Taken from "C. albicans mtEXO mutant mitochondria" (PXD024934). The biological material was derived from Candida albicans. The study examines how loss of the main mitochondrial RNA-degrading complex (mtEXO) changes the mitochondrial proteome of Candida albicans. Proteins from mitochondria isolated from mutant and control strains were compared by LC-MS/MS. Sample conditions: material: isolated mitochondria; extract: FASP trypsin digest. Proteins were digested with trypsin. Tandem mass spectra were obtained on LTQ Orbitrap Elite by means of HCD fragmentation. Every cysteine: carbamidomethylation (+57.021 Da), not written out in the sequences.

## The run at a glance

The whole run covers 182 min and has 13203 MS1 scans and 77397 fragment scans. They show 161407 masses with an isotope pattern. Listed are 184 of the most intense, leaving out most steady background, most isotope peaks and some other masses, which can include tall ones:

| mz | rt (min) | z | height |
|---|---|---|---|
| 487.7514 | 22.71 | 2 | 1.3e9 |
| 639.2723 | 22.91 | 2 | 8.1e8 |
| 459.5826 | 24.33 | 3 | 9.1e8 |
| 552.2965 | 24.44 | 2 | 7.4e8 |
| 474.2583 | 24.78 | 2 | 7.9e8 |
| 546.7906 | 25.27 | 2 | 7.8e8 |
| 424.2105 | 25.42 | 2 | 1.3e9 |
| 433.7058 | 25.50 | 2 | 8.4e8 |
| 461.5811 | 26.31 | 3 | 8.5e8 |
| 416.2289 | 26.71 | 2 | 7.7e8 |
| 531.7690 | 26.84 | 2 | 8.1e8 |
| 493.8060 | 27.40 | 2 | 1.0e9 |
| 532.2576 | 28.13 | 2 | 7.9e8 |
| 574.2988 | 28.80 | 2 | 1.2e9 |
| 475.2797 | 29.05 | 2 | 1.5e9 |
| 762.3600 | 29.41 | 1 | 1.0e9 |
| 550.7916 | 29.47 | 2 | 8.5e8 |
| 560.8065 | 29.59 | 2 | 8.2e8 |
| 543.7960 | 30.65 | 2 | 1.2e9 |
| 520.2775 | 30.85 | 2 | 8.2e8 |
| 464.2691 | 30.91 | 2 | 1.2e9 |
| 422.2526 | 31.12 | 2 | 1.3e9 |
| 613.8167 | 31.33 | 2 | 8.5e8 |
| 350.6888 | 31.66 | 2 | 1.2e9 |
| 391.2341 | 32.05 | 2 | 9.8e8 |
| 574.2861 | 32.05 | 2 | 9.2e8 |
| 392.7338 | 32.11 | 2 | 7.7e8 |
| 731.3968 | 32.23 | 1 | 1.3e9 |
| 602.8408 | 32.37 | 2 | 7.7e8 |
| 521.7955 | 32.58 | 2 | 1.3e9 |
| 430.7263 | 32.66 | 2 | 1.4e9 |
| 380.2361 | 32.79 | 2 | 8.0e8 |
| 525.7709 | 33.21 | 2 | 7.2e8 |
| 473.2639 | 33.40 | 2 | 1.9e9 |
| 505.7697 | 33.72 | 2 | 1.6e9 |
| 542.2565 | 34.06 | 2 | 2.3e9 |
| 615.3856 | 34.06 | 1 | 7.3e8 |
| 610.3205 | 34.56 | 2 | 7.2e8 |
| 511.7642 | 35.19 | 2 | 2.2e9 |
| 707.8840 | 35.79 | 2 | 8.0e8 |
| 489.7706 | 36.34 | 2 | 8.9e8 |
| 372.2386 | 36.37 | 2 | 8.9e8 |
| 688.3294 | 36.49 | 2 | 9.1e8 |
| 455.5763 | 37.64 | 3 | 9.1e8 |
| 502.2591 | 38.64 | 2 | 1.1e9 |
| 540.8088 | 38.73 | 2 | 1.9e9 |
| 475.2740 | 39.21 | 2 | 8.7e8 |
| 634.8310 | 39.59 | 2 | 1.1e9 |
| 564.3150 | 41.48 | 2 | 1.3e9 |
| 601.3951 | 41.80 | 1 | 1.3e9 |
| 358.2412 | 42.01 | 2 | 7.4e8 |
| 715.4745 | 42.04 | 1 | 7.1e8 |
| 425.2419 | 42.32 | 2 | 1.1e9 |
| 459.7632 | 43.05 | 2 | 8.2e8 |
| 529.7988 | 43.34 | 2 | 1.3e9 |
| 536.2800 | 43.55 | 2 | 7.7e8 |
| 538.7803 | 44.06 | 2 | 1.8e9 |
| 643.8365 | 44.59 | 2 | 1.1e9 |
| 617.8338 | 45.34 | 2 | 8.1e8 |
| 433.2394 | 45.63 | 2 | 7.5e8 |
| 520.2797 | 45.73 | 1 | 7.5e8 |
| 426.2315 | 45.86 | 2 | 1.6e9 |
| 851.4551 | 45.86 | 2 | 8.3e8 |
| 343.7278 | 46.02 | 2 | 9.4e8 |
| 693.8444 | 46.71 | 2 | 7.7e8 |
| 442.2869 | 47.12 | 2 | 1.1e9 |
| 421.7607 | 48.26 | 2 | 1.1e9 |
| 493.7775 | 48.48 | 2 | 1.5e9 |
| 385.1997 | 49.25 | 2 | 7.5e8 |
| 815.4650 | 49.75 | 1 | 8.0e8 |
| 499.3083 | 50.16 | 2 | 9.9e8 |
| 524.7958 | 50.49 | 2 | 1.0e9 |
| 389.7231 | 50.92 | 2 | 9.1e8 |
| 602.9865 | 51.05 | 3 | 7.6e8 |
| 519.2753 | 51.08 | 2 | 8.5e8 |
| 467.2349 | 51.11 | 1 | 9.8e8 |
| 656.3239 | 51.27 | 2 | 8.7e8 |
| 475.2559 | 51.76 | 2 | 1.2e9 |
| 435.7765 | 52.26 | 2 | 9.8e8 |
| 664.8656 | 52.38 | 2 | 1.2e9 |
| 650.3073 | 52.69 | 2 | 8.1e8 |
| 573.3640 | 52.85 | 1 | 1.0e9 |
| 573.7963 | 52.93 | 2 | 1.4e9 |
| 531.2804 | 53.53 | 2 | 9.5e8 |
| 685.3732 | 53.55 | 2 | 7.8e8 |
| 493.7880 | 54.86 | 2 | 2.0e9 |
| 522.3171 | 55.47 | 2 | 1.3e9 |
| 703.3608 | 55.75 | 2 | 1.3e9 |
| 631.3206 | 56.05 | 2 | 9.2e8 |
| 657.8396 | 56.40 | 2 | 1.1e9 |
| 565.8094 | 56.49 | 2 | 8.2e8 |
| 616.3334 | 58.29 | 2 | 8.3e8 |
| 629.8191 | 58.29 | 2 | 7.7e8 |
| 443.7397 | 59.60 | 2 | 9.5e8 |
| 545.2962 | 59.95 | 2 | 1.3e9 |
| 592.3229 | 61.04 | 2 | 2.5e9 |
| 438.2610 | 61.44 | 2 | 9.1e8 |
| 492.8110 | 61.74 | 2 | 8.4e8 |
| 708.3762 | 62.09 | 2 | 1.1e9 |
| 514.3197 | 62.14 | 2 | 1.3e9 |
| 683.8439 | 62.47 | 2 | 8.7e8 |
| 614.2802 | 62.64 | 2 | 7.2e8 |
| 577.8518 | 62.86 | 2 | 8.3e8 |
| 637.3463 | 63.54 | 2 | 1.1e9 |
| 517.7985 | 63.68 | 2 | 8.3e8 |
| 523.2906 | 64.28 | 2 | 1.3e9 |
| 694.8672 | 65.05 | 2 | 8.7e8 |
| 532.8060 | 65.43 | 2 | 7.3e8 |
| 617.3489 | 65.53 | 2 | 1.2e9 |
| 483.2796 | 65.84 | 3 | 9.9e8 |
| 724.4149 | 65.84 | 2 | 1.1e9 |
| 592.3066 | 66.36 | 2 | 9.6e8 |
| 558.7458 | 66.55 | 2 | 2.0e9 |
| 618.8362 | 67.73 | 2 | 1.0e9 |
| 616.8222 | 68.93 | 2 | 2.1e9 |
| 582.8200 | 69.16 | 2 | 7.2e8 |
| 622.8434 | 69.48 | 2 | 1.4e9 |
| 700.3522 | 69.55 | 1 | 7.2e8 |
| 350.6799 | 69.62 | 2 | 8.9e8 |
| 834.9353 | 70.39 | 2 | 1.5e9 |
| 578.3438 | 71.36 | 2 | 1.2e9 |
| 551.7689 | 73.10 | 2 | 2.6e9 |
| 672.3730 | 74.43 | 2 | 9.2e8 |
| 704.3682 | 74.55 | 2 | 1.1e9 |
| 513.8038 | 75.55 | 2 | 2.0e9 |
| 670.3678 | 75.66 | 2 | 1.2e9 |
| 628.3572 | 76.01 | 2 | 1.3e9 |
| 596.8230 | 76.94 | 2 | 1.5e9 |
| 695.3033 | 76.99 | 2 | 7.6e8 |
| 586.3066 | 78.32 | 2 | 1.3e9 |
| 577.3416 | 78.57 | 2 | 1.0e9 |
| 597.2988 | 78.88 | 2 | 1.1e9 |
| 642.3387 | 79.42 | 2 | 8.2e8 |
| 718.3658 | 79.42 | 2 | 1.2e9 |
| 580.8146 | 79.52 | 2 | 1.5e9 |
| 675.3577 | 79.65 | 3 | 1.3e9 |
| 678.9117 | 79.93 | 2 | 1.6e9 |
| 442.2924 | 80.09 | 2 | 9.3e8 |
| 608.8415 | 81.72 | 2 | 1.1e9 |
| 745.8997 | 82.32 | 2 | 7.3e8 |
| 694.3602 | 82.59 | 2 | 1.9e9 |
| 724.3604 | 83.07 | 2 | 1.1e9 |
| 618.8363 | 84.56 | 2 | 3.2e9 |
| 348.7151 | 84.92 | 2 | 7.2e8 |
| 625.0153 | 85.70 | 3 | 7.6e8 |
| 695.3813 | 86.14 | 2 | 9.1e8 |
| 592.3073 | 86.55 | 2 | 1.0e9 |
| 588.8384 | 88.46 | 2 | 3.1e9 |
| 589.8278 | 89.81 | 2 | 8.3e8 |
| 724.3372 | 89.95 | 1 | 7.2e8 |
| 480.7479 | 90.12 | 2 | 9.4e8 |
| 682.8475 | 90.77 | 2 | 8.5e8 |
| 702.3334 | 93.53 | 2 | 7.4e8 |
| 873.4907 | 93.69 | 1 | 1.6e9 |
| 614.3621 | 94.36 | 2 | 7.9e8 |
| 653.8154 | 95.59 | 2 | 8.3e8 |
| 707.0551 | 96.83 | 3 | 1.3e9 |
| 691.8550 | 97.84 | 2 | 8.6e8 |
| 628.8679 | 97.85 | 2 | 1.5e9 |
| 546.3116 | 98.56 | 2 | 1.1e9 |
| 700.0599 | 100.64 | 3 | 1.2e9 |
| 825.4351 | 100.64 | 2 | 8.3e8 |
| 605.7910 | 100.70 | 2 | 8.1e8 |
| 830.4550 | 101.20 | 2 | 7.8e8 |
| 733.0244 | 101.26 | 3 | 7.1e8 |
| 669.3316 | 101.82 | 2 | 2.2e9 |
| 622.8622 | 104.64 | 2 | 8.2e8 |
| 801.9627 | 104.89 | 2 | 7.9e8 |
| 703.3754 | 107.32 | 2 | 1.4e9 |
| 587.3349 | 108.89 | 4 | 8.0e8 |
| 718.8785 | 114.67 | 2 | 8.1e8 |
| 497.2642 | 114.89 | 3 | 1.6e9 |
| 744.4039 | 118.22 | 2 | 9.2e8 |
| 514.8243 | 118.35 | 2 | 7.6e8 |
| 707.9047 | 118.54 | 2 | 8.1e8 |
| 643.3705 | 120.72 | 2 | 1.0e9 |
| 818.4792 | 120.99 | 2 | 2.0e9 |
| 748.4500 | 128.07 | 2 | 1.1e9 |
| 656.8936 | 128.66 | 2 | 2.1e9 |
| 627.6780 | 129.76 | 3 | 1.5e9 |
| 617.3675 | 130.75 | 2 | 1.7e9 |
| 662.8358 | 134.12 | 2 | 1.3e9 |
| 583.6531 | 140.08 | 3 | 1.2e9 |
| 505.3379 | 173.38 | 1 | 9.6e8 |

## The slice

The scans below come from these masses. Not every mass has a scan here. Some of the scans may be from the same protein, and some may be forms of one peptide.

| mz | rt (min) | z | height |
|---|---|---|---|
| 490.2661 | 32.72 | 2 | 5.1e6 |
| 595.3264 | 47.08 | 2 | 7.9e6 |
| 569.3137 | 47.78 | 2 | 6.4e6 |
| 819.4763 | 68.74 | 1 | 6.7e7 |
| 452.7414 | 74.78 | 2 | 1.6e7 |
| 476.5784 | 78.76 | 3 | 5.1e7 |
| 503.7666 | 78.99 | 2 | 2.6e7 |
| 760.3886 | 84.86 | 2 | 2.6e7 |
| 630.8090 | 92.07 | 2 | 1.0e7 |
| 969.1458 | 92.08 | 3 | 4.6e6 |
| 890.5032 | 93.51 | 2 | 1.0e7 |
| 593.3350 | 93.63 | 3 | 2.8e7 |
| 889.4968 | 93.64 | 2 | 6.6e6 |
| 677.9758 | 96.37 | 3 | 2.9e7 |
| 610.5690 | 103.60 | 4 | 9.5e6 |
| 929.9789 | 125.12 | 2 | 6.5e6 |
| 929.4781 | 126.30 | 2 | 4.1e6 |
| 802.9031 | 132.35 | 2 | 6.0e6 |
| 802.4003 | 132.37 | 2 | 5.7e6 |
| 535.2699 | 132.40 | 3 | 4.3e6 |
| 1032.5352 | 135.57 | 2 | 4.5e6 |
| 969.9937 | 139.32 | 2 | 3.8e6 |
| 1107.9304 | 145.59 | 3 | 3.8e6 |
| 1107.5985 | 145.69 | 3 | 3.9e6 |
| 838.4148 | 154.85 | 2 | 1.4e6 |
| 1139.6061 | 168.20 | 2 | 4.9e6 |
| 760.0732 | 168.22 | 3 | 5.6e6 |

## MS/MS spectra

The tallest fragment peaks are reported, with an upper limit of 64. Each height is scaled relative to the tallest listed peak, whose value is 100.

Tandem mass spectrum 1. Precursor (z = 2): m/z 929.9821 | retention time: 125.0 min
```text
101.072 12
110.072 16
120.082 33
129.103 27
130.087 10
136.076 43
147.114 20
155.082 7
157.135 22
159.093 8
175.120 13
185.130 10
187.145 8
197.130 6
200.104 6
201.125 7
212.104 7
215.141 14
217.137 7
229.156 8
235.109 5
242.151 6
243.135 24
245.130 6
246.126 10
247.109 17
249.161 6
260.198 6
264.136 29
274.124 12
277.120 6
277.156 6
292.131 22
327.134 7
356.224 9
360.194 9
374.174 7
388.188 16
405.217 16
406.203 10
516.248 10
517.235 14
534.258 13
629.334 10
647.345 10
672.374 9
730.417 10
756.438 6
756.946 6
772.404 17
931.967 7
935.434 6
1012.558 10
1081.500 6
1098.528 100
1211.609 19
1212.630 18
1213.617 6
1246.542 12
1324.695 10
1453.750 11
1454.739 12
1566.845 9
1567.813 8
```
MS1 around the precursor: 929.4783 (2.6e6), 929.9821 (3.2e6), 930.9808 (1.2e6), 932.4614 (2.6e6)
Assigned peaks: a1 (101.072) | imm(Y) (136.076) | y1 (175.120) | internal-PN (212.104) | internal-IE-CO (215.141) | internal-YA (235.109) | internal-IE (243.135) | internal-YI-CO (249.161) | a2 (264.136) | b2-H2O (274.124) | internal-YI (277.156) | b2 (292.131) | internal-PND (327.134) | internal-IEL (356.224) | b3-NH3 (388.188) | b3 (405.217) | internal-YIE (406.203) | b4-H2O (516.248) | b4-NH3 (517.235) | b4 (534.258) | b5-H2O (629.334) | b5 (647.345) | y6 (772.404) | y9-NH3 (1081.500) | y9 (1098.528) | y10 (1211.609) | y11 (1324.695) | y12 (1453.750) | y13 (1566.845)
Possible identities:
  QYIELIPNDYLYASR via the M+1 peak, 0.99

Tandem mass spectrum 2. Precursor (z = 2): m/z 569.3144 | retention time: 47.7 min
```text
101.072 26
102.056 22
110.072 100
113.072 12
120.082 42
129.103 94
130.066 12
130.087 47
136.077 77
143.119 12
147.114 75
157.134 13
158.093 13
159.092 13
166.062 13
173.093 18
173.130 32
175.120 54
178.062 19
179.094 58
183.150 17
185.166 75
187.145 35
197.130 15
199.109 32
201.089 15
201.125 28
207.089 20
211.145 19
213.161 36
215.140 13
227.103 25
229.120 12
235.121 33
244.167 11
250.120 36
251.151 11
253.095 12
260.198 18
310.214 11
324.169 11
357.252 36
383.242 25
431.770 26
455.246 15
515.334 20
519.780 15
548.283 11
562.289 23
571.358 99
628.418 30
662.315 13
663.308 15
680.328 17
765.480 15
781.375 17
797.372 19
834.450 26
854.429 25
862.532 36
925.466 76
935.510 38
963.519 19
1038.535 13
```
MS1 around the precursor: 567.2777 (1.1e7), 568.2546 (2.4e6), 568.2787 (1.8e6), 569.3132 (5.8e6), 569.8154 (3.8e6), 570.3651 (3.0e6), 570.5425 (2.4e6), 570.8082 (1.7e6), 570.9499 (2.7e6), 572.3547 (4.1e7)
Assigned peaks: imm(F) (120.082) | y1-H2O (129.103) | y1-NH3 (130.087) | y1 (147.114) | y2 (260.198) | y3 (357.252) | b6-H2O (662.315) | b6-NH3 (663.308) | b6 (680.328) | b7 (781.375) | y8 (834.450) | y9-H2O (963.519)
Possible identities:
  RFMSASTPIK, 0.70

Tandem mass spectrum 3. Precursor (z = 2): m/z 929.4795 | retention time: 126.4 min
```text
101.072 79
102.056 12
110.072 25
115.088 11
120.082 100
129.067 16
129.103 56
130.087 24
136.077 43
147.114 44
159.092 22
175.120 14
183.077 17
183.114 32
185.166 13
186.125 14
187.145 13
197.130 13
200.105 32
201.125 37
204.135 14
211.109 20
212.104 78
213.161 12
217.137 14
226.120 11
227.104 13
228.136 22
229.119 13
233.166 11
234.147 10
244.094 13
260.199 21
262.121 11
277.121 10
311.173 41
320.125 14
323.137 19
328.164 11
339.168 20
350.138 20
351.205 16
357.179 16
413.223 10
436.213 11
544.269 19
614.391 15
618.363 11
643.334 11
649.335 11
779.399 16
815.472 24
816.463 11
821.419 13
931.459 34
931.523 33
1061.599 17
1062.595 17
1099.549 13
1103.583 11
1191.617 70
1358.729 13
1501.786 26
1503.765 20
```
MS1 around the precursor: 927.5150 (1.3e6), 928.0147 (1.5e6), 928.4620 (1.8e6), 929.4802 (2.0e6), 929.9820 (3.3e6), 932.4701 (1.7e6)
Assigned peaks: imm(Q) (101.072) | a1 (102.056) | y1-H2O (129.103) | y1-NH3 (130.087) | y1 (147.114) | a2 (201.125) | b2-H2O (211.109) | b2 (229.119) | y2 (234.147) | internal-PNV (311.173) | b3-H2O (339.168) | b3 (357.179) | internal-PMAI (413.223) | internal-PMAIM (544.269) | internal-PMAIMV (643.334) | b6-H2O (649.335) | y7 (779.399) | y11 (1191.617) | y14 (1501.786)
Possible identities:
  EVQPNVPMAIMVIDSSK, 0.90

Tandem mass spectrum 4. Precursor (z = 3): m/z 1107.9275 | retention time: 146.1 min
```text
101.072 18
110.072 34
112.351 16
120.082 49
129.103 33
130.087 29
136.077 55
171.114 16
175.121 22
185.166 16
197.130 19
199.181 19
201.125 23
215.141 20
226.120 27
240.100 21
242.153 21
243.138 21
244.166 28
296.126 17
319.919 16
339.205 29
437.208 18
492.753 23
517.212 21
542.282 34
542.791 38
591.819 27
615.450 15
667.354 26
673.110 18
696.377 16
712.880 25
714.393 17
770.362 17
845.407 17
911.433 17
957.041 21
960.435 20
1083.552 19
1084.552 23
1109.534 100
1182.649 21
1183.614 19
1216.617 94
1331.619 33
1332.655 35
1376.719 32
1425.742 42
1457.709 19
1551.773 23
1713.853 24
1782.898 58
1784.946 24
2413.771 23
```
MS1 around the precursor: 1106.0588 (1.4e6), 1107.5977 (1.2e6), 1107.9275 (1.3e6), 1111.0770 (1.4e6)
Assigned peaks: a1 (101.072) | imm(F) (120.082) | y1 (175.121) | internal-PAG (226.120) | internal-LPAG (339.205) | b8 2+ (492.753) | b9 2+ (542.282) | b10 2+ (591.819) | b12 2+ (712.880) | b9 (1083.552) | b9 13C (1084.552) | b10 (1182.649) | y11 (1216.617) | y12 (1331.619) | y17 (1782.898)
Possible identities:
  QFRPPTEQVVIELPAGLIDPNESIESTAIR via the M+2 peak, 0.85

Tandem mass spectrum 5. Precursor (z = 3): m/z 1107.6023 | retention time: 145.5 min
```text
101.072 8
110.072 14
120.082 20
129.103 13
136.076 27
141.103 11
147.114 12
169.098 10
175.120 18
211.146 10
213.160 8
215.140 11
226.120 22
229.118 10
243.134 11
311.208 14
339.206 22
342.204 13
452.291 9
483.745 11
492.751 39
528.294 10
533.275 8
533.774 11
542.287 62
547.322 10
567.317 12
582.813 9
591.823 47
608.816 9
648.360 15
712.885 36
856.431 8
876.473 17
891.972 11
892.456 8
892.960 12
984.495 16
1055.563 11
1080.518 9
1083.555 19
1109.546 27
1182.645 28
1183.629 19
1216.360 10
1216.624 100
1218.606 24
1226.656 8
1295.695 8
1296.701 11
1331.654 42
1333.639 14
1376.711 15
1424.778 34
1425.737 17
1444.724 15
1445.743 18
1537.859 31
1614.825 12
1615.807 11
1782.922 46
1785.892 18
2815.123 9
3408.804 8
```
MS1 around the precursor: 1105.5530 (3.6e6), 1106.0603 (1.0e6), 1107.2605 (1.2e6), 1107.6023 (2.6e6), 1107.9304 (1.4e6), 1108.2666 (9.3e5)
Assigned peaks: a1 (101.072) | imm(F) (120.082) | internal-PA-CO (141.103) | internal-PA (169.098) | y1 (175.120) | internal-LP (211.146) | internal-VI (213.160) | internal-IE-CO (215.140) | internal-PAG (226.120) | internal-ID (229.118) | internal-IE (243.134) | internal-LPAG (339.206) | internal-VIE (342.204) | internal-PAGLI (452.291) | b8-H2O 2+ (483.745) | b8 2+ (492.751) | b9-H2O 2+ (533.275) | b9-NH3 2+ (533.774) | b9 2+ (542.287) | y5 (547.322) | internal-PAGLID (567.317) | b10-H2O 2+ (582.813) | b10 2+ (591.823) | y11 2+ (608.816) | b11 2+ (648.360) | b12 2+ (712.885) | b7 (856.431) | y8 (876.473) | y17 2+ (891.972) | b8 (984.495) | a9 (1055.563) | b9 (1083.555) | b10 (1182.645) | y11 (1216.624) | b11 (1295.695) | b11 13C (1296.701) | y12 (1331.654) | b12 (1424.778) | y13 (1444.724) | b13 (1537.859) | y15 (1614.825) | y17 (1782.922)
Possible identities:
  QFRPPTEQVVIELPAGLIDPNESIESTAIR via the M+1 peak, 0.90

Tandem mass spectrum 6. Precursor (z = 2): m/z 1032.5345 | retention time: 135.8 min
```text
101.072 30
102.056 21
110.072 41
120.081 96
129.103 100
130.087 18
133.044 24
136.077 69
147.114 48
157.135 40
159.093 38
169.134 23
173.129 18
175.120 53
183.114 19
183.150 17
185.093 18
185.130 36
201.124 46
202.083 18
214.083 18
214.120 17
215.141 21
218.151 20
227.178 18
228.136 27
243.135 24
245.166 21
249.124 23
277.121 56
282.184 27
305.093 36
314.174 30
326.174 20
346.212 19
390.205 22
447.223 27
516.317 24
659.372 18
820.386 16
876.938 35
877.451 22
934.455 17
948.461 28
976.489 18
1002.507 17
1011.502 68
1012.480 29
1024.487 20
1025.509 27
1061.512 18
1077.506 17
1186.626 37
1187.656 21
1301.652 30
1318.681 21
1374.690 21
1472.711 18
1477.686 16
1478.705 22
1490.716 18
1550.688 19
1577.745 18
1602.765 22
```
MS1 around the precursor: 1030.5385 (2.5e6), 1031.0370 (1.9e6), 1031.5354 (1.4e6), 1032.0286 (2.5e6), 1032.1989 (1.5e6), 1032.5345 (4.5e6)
Assigned peaks: no assignments
Possible identities: unidentified

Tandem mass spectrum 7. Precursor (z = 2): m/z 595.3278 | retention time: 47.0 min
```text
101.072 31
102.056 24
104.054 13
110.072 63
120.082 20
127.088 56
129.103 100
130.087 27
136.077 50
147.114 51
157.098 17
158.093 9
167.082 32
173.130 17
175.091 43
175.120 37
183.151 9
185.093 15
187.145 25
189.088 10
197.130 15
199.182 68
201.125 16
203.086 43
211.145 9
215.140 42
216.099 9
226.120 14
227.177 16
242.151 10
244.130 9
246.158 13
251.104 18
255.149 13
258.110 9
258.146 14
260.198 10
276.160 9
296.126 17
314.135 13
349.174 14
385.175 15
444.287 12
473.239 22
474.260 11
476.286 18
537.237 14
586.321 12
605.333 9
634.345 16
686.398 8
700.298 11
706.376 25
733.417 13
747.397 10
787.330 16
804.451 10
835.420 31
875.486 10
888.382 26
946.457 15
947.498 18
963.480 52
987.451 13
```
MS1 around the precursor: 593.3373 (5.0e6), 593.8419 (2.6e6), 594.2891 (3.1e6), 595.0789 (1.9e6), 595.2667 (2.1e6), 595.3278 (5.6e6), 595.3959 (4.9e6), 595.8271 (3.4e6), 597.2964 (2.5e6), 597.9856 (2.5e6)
Assigned peaks: imm(Q) (101.072) | imm(E) (102.056) | y1-NH3 (158.093) | y1 (175.120) | a2 (199.182) | b2 (227.177) | y8-H2O 2+ (473.239) | y4 (476.286) | precursor-H2O 2+ (586.321) | y5 (605.333) | y6 (706.376) | y7 (835.420) | y8-NH3 (946.457) | y8 (963.480)
Possible identities:
  IIQETESLTR, 0.99
Probably co-isolated: AMVTSYGMSDK [z=2] - y1 (147.114) | b2 (203.086) | y3 (349.174) | y5 (537.237) | y6 (700.298) | y7 (787.330) | y8 (888.382) | y9 (987.451)

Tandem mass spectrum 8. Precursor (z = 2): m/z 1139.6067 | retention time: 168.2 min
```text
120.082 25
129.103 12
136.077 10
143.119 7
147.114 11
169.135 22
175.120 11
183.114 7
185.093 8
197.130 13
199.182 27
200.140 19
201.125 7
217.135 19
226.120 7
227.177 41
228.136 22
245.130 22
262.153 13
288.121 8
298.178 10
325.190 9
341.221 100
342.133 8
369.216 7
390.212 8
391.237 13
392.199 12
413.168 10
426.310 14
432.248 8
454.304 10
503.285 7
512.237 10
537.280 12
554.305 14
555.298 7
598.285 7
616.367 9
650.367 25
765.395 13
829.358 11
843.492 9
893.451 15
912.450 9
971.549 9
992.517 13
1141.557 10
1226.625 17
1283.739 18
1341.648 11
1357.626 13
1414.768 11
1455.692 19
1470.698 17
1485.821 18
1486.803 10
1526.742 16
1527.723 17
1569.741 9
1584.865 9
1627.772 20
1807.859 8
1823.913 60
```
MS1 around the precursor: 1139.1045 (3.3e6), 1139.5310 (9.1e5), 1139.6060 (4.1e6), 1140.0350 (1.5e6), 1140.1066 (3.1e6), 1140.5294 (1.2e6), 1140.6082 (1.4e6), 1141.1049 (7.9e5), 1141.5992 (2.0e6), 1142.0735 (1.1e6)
Assigned peaks: imm(F) (120.082) | internal-PV-CO (169.135) | y1 (175.120) | internal-VT-H2O (183.114) | internal-PV (197.130) | a2 (199.182) | internal-LN-CO (200.140) | internal-VT (201.125) | b2 (227.177) | internal-LN (228.136) | y2-NH3 (245.130) | y2 (262.153) | internal-PVT (298.178) | internal-NLP (325.190) | b3 (341.221) | internal-PVTA (369.216) | y3 (390.212) | a4 (426.310) | b4 (454.304) | y4 (537.280) | internal-PVTAND (598.285) | y5 (650.367) | y6 (765.395) | y7 (893.451) | y16 2+ (912.450) | y8 (992.517) | y10 (1226.625) | y11 (1341.648) | y12 (1455.692) | y13 (1526.742) | y14 (1627.772) | y16 (1823.913)
Possible identities:
  LLNLPVTANDSFVQDLFQSR via the M+1 peak, 0.99

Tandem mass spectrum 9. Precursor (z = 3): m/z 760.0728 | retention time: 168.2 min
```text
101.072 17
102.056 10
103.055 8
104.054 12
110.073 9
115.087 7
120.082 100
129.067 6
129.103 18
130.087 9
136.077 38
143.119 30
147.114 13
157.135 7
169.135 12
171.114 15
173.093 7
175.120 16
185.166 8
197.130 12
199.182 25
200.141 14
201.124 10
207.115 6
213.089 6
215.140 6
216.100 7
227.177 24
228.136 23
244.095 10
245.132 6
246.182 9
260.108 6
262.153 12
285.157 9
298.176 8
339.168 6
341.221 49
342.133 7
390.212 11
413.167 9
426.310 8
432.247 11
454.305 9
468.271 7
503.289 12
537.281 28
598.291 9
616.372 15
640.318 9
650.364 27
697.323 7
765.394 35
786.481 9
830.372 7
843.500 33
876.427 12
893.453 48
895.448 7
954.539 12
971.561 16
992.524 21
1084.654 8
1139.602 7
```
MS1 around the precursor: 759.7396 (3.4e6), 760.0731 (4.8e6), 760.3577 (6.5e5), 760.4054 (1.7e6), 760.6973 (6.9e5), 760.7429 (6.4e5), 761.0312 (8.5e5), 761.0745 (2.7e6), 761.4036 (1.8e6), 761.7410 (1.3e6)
Assigned peaks: imm(Q) (101.072) | imm(F) (120.082) | internal-PV-CO (169.135) | internal-TA (173.093) | y1 (175.120) | internal-PV (197.130) | a2 (199.182) | internal-LN-CO (200.141) | internal-VT (201.124) | internal-QS (216.100) | b2 (227.177) | internal-LN (228.136) | internal-QD (244.095) | y2 (262.153) | internal-PVT (298.176) | b3 (341.221) | y3 (390.212) | a4 (426.310) | b4 (454.305) | y4 (537.281) | internal-PVTAND (598.291) | y5 (650.364) | y6 (765.394) | y7-NH3 (876.427) | y7 (893.453) | y8 (992.524) | y9 (1139.602)
Possible identities:
  LLNLPVTANDSFVQDLFQSR via the M+1 peak, 0.98

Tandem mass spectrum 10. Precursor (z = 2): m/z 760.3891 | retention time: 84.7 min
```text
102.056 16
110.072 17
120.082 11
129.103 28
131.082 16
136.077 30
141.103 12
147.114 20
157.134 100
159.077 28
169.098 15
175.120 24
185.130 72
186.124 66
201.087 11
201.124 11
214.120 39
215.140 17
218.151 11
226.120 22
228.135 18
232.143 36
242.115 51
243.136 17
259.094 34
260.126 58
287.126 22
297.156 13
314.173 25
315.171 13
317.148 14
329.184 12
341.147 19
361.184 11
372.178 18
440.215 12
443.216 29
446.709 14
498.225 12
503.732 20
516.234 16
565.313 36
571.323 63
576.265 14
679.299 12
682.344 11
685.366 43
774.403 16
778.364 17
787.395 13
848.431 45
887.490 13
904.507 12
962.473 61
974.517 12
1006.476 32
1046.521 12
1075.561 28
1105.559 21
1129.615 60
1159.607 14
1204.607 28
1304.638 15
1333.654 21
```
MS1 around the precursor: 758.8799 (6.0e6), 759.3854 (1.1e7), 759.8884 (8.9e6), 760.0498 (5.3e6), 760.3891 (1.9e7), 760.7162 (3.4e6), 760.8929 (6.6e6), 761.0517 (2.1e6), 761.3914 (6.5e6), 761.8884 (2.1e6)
Assigned peaks: no assignments
Possible identities: no confident match

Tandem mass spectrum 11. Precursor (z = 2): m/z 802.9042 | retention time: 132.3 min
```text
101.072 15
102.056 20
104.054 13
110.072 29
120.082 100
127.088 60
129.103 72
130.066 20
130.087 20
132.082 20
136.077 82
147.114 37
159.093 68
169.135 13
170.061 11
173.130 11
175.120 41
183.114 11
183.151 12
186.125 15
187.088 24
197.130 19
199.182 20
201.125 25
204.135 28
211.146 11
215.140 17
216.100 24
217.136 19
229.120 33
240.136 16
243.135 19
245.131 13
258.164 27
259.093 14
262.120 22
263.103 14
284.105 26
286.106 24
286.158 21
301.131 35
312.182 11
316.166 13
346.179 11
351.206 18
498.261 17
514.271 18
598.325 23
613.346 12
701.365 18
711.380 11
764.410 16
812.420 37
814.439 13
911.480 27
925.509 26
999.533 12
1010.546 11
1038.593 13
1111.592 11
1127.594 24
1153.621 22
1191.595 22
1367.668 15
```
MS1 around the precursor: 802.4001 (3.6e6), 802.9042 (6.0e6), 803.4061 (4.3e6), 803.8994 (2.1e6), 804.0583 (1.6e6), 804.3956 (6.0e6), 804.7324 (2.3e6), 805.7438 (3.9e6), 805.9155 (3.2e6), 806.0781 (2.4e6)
Assigned peaks: imm(H) (110.072) | imm(F) (120.082) | imm(W) (159.093) | y1 (175.120) | b3-H2O (286.106) | y2 (312.182) | y3 (498.261) | y11 2+ (701.365) | y5 (711.380) | y6 (812.420) | y7 (925.509) | y8 (1038.593) | y9 (1153.621)
Possible identities:
  DSTFDLITNVWHR via the M+1 peak, 0.99

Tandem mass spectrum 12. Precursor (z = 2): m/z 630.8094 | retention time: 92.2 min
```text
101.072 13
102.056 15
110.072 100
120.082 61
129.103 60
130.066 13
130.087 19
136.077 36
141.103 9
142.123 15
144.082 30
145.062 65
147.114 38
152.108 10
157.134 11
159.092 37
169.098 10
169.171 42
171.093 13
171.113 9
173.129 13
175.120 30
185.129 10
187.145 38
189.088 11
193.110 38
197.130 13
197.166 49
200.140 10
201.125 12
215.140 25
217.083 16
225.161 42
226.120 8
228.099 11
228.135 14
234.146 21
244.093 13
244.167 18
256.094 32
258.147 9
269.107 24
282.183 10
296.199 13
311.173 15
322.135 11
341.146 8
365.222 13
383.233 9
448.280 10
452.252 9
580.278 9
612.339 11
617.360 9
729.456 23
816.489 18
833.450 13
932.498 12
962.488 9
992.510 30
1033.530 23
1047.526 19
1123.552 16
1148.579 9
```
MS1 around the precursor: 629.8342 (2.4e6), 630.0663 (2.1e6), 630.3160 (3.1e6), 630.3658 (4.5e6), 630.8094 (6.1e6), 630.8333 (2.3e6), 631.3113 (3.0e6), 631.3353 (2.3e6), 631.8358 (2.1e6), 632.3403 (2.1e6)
Assigned peaks: imm(E) (102.056) | imm(H) (110.072) | imm(F) (120.082) | y1 (175.120) | b2 (269.107) | b3-H2O (322.135) | y4 (580.278) | y8 (992.510) | y9 (1123.552)
Possible identities:
  HMALLDEFER, 0.90

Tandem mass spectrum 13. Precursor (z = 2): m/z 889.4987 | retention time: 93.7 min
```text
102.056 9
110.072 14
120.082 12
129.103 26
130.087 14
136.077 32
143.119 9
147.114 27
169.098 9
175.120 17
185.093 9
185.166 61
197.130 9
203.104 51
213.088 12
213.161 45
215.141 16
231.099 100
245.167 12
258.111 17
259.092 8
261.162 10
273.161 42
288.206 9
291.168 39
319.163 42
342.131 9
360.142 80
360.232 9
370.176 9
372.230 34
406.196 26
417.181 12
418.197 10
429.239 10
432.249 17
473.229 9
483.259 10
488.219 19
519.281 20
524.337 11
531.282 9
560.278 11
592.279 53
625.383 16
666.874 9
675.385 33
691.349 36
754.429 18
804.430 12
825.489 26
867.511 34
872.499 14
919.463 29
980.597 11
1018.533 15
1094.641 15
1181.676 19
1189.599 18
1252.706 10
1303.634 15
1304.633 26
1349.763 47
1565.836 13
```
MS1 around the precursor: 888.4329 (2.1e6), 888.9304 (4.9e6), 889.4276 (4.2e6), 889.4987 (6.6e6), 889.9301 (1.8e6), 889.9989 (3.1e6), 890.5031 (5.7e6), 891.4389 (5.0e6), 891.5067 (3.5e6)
Assigned peaks: imm(E) (102.056) | imm(H) (110.072) | y1 (175.120) | a2 (185.166) | b2 (213.161) | y2 (288.206) | internal-PASN (370.176) | b4 (429.239) | internal-PASNI (483.259) | y4 (524.337) | y5 (625.383) | y12-NH3 2+ (666.874) | y12 2+ (675.385) | y6 (754.429) | y7 (867.511) | y8 (980.597) | y9 (1094.641) | y10 (1181.676) | y11 (1252.706) | y12 (1349.763) | y14 (1565.836)
Possible identities:
  IVTDPASNILETHVIR, 0.99
Probably co-isolated: TEELNGNVDIVCIGDK [z=2] - y1 (147.114) | b2 (231.099) | y3 (319.163) | b3 (360.142) | y4 (432.249) | b4 (473.229) | y5 (592.279) | y6 (691.349) | y7 (804.430) | y8 (919.463) | y9 (1018.533) | y11 (1189.599) | y12 (1303.634)

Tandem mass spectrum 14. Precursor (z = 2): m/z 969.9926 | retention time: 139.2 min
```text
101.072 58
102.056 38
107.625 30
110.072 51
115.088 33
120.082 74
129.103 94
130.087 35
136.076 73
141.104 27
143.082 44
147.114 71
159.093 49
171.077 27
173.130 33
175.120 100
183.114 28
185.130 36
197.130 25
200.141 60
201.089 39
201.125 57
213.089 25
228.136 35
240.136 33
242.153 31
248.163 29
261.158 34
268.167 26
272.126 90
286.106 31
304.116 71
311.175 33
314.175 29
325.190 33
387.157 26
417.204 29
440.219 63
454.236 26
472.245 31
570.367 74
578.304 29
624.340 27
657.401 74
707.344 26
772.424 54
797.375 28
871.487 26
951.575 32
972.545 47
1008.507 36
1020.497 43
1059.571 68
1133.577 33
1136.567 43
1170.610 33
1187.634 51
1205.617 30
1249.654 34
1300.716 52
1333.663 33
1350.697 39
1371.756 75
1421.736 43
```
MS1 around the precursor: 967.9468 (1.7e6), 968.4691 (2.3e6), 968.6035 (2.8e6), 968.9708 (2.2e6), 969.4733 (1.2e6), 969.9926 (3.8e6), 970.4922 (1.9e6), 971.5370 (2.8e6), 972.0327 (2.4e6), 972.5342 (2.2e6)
Assigned peaks: imm(Q) (101.072) | a1 (102.056) | y1-H2O (129.103) | y1-NH3 (130.087) | y1 (147.114) | b2-H2O (213.089) | y2 (261.158) | b4-H2O (387.157) | y5 (578.304) | y6 (707.344) | y9 (1008.507) | y10 (1136.567) | y11 (1249.654) | y12-NH3 (1333.663) | y12 (1350.697) | y13 (1421.736)
Possible identities:
  ETSSLATLQTSLESVMNK, 0.99

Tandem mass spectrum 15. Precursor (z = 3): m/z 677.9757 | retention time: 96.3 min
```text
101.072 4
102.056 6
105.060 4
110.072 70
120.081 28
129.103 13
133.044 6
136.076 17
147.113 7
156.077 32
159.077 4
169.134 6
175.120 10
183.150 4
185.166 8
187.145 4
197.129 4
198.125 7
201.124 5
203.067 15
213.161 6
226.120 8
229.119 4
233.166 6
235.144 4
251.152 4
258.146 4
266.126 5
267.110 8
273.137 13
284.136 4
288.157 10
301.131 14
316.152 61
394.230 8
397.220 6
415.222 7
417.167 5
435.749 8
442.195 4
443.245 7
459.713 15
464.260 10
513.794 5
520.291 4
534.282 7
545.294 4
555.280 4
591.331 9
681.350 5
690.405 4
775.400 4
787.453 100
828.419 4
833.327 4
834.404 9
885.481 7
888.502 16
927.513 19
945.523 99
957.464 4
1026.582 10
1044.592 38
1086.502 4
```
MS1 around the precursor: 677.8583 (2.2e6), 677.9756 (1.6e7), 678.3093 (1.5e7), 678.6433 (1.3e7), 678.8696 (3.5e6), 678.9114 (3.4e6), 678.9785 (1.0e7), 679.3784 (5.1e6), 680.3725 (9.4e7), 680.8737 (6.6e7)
Assigned peaks: no assignments
Possible identities: no confident match

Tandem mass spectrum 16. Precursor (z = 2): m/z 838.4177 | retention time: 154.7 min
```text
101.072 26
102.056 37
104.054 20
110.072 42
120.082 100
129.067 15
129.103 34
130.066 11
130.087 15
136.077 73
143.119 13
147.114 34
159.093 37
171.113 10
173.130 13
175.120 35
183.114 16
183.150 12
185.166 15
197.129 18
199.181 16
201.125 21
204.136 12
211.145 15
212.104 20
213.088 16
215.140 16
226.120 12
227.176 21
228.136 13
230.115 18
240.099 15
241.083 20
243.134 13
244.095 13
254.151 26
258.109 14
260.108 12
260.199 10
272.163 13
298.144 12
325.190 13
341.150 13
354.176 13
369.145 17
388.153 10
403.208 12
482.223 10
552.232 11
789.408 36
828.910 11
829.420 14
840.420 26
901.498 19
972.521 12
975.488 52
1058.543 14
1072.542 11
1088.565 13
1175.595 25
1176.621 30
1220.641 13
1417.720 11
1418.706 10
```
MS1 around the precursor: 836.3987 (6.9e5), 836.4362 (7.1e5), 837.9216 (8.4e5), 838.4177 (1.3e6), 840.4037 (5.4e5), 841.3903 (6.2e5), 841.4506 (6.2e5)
Assigned peaks: a1 (101.072) | imm(E) (102.056) | imm(W) (159.093) | y1 (175.120) | a2 (230.115) | b2-H2O (240.099) | b2-NH3 (241.083) | b2 (258.109) | b3-H2O (369.145) | y3 (403.208) | b4-H2O (482.223) | y6 (789.408) | precursor-H2O 2+ (828.910) | precursor-NH3 2+ (829.420) | y7 (975.488) | y8 (1088.565) | y9 (1175.595) | y11 (1417.720)
Possible identities:
  QEELSLWSWLNNR via the M+1 peak, 0.99

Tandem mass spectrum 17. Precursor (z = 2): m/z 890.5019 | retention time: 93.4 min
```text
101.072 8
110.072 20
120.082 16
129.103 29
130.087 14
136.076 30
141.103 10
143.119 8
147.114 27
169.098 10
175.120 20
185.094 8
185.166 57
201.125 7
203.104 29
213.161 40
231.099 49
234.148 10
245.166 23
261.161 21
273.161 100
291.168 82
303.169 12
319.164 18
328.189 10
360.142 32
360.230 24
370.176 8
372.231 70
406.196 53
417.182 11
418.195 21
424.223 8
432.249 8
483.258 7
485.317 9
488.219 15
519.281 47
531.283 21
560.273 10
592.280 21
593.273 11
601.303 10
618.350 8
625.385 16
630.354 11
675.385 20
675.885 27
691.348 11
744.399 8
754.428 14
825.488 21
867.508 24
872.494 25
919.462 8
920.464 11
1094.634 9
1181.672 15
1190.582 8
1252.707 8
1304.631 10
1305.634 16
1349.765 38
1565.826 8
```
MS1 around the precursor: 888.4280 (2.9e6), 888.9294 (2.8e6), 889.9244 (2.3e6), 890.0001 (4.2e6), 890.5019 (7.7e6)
Assigned peaks: imm(H) (110.072) | y1 (175.120) | a2 (185.166) | b2 (213.161) | internal-PASN (370.176) | internal-PASNI (483.258) | y11-NH3 2+ (618.350) | y5 (625.385) | y12 2+ (675.385) | y12 2+ 13C (675.885) | y6 (754.428) | y7 (867.508) | y9 (1094.634) | y10 (1181.672) | y11 (1252.707) | y12 (1349.765) | y14 (1565.826)
Possible identities:
  IVTDPASNILETHVIR via the M+2 peak, 0.99

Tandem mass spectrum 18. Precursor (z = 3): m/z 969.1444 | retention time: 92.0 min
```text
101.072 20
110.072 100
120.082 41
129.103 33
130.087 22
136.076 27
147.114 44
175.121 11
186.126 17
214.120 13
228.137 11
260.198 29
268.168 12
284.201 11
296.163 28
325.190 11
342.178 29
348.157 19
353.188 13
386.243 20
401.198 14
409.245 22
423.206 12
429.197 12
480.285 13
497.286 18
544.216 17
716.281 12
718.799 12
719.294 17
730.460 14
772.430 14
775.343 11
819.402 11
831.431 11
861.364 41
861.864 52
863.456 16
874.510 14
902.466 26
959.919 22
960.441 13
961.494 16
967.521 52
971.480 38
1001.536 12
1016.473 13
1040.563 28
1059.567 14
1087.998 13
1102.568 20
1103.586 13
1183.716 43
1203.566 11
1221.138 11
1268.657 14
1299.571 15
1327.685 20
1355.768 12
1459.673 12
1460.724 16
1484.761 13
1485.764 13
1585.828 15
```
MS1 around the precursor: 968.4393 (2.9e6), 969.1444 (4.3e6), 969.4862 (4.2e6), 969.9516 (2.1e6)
Assigned peaks: imm(Q) (101.072) | imm(H) (110.072) | imm(F) (120.082) | y1-H2O (129.103) | y1-NH3 (130.087) | imm(Y) (136.076) | y1 (147.114) | y2 (260.198) | a4 (401.198) | internal-HLGD (423.206) | b4 (429.197) | b5 (544.216) | b7 (716.281) | b13 2+ (718.799) | b13 2+ 13C (719.294) | y6 (730.460) | b14 2+ (775.343) | b16 2+ (861.364) | b16 2+ 13C (861.864) | y8 (874.510) | b21 2+ (1087.998) | y11 (1183.716) | y13 (1355.768)
Possible identities:
  GSFHDGDGFNQHHLGDPVISGPPYIIK via the M+1 peak, 0.90

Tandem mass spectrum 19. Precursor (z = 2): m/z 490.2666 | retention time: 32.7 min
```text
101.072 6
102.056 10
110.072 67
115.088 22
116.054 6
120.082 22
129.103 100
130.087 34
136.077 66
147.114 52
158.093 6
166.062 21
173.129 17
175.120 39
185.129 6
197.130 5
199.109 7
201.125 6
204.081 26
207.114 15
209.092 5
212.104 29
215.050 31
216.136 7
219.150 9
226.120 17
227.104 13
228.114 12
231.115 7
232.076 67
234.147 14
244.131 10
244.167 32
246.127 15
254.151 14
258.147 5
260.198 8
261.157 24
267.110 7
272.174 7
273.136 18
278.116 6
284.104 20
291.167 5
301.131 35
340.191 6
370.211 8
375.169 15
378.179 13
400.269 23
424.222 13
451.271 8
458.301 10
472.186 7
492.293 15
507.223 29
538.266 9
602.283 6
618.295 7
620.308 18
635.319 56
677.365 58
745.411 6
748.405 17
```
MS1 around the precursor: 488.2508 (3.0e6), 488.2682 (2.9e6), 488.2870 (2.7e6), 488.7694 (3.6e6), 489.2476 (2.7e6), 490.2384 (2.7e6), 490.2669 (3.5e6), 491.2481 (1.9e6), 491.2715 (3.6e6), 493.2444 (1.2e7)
Assigned peaks: no assignments
Possible identities: no peptide assigned

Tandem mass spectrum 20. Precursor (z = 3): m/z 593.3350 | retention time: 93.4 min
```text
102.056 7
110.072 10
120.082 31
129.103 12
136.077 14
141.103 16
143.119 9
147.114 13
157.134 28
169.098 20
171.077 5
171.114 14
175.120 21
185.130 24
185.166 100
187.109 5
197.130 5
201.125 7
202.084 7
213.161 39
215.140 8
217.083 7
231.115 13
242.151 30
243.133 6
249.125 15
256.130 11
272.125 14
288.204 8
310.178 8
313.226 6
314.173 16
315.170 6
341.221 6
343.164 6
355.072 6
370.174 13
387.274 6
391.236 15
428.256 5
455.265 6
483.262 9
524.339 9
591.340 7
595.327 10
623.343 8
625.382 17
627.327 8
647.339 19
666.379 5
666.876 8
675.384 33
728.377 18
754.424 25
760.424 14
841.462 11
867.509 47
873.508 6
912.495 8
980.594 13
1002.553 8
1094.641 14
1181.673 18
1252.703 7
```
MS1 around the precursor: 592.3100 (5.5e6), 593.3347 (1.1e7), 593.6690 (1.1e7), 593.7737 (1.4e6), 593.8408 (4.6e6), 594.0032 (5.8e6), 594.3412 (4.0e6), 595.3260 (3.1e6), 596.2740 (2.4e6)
The same neutral mass as scan 13, at another charge and at about the same time. The peaks in common include that scan's y5, y6, y7, y8, y9, y10, y11 and y12 2+.
Assigned peaks: imm(E) (102.056) | imm(H) (110.072) | internal-PA-CO (141.103) | internal-PA (169.098) | y1 (175.120) | a2 (185.166) | internal-VT (201.125) | internal-SN (202.084) | b2 (213.161) | internal-LE-CO (215.140) | internal-TD (217.083) | internal-LE (243.133) | internal-PAS (256.130) | y2 (288.204) | internal-SNI (315.170) | internal-NIL (341.221) | internal-PASN (370.174) | y3 (387.274) | internal-SNIL (428.256) | internal-PASNI (483.262) | y10 2+ (591.340) | y5 (625.382) | y12-H2O 2+ (666.379) | y12-NH3 2+ (666.876) | y12 2+ (675.384) | y6 (754.424) | y7 (867.509) | y8 (980.594) | y9 (1094.641) | y10 (1181.673) | y11 (1252.703)
Possible identities:
  IVTDPASNILETHVIR, 0.99

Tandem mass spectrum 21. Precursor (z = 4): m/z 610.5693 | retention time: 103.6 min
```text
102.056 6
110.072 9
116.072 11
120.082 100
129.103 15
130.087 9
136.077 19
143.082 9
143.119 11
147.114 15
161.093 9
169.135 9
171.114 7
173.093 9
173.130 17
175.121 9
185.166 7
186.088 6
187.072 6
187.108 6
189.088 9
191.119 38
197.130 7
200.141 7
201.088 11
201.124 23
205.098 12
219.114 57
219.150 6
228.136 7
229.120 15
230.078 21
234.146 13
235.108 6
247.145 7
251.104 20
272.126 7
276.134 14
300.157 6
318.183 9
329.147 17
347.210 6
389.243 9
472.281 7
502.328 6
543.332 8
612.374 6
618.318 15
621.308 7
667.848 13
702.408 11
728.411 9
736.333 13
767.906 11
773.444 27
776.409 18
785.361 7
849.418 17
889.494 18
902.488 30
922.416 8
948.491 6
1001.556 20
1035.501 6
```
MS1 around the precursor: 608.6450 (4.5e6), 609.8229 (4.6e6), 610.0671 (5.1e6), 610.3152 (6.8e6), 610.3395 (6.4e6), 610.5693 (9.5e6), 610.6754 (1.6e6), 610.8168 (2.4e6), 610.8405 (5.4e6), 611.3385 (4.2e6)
Assigned peaks: imm(H) (110.072) | y1-H2O (129.103) | y1-NH3 (130.087) | y1 (147.114) | a2 (161.093) | b2 (189.088) | y2 (234.146) | b3-H2O (272.126) | b6 (618.318) | y12 2+ (667.848) | y14 2+ (767.906) | y7 (785.361) | y8 (922.416) | y9 (1035.501)
Possible identities:
  STTTNIDAVSIVSILHNHANDSK via the M+2 peak, 0.85

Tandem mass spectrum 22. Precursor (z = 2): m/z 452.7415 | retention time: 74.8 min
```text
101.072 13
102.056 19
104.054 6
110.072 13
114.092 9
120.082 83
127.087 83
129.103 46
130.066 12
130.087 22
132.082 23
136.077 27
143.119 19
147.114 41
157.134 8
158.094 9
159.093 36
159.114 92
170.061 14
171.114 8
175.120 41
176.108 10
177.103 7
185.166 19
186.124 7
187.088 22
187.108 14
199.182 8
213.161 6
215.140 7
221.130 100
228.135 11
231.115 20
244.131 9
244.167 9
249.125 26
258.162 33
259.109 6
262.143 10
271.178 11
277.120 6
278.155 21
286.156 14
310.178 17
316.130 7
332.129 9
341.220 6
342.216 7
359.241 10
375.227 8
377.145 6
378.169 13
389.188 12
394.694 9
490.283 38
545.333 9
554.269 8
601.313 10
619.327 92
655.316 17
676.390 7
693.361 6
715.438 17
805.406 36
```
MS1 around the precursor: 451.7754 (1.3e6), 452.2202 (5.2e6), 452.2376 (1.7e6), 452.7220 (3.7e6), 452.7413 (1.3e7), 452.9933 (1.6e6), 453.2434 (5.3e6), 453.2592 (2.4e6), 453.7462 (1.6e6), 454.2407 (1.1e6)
Assigned peaks: imm(E) (102.056) | imm(M) (104.054) | y1-NH3 (158.094) | imm(W) (159.093) | y1 (175.120) | a2 (258.162) | y2-NH3 (271.178) | b2 (286.156) | internal-EMA (332.129) | y3-NH3 (342.216) | y3 (359.241) | y6-NH3 2+ (394.694) | y4 (490.283) | y5-H2O (601.313) | y5 (619.327) | y6 (805.406)
Possible identities:
  VWEMAIR, 0.99

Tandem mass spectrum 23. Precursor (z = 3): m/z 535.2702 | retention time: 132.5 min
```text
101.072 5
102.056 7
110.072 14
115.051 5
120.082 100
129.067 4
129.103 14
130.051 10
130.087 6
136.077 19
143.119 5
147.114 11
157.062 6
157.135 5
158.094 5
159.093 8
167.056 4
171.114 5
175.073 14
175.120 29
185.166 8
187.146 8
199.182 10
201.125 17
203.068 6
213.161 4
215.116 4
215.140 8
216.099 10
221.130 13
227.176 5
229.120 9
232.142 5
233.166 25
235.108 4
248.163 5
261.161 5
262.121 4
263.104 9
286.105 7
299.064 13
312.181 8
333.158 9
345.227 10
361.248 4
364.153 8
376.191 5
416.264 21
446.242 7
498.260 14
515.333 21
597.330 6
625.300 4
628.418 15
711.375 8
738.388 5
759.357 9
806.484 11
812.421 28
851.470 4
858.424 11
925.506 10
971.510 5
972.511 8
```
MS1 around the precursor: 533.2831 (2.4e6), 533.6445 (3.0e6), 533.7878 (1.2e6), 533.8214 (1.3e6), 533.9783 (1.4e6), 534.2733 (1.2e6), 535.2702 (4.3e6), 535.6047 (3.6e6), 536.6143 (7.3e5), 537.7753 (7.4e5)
Assigned peaks: imm(H) (110.072) | imm(F) (120.082) | y1-NH3 (158.094) | imm(W) (159.093) | a2 (175.073) | y1 (175.120) | b2 (203.068) | b3-H2O (286.105) | y2 (312.181) | internal-TFD (364.153) | internal-FDL (376.191) | y3 (498.260) | y4 (597.330) | y5 (711.375) | y6 (812.421) | y7 (925.506)
Possible identities:
  DSTFDLITNVWHR, 0.99

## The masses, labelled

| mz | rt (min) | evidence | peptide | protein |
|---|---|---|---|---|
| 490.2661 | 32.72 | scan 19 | unlabelled | - |
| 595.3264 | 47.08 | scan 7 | IIQETESLTR | EMC9 |
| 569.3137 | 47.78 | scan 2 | RFMSASTPIK (uncertain) | YSA1, if the peptide is right |
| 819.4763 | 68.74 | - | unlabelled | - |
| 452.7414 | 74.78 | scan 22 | VWEMAIR | YSA1 |
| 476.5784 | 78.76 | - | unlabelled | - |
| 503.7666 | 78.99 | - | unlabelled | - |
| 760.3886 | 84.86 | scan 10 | unlabelled | - |
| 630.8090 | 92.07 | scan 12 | HMALLDEFER | PSP2 |
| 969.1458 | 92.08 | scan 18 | GSFHDGDGFNQHHLGDPVISGPPYIIK via the M+1 peak | PSP2 |
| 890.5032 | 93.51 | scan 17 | IVTDPASNILETHVIR via the M+2 peak | PSP2 |
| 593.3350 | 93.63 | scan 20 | IVTDPASNILETHVIR | PSP2 |
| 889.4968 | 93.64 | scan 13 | IVTDPASNILETHVIR | PSP2 |
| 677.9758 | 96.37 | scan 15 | unlabelled | - |
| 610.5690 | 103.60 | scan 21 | STTTNIDAVSIVSILHNHANDSK via the M+2 peak | YSA1 |
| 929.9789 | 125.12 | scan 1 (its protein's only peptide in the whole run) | QYIELIPNDYLYASR via the M+1 peak | VASt domain-containing protein (A0A1D8PE20) (rests on one peptide) |
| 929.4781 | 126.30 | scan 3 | EVQPNVPMAIMVIDSSK | EMC9 |
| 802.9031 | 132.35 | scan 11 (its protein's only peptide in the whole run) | DSTFDLITNVWHR via the M+1 peak | VASt domain-containing protein (A0A1D8PE20) (rests on one peptide) |
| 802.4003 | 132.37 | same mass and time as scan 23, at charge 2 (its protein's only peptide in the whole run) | DSTFDLITNVWHR | VASt domain-containing protein (A0A1D8PE20) (rests on one peptide) |
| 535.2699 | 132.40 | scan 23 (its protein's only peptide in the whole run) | DSTFDLITNVWHR | VASt domain-containing protein (A0A1D8PE20) (rests on one peptide) |
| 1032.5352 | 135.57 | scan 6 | unlabelled | - |
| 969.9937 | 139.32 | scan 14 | ETSSLATLQTSLESVMNK | EMC9 |
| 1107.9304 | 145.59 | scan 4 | QFRPPTEQVVIELPAGLIDPNESIESTAIR via the M+2 peak | YSA1 |
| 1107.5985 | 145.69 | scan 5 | QFRPPTEQVVIELPAGLIDPNESIESTAIR via the M+1 peak | YSA1 |
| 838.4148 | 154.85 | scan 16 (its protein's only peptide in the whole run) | QEELSLWSWLNNR via the M+1 peak | VASt domain-containing protein (A0A1D8PE20) (rests on one peptide) |
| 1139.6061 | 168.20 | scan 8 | LLNLPVTANDSFVQDLFQSR via the M+1 peak | PSP2 |
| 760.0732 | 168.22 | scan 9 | LLNLPVTANDSFVQDLFQSR via the M+1 peak | PSP2 |

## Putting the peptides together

- Scans 1, 11, 16 and 23: 3 peptides of VASt domain-containing protein (CAALFM_C107440WA, A0A1D8PE20). These scans cover residues 562-574, 969-983 and 1009-1021 of its 1073 residues.
- Scans 3, 7 and 14: 3 peptides of Emc9p (EMC9, A0A1D8PG01). These scans cover residues 413-429, 504-521 and 701-710 of its 717 residues.
- Scans 4, 5, 21 and 22: 3 peptides of ADP-ribose diphosphatase (YSA1, Q5ADP5). These scans cover residues 66-72, 76-98 and 105-134 of its 233 residues. Scan 2 may belong here too.
- Scans 8, 9, 12, 13, 17, 18 and 20: 4 peptides of RRM domain-containing protein (PSP2, A0A1D8PJE6). These scans cover residues 39-85, 94-109 and 182-191 of its 760 residues.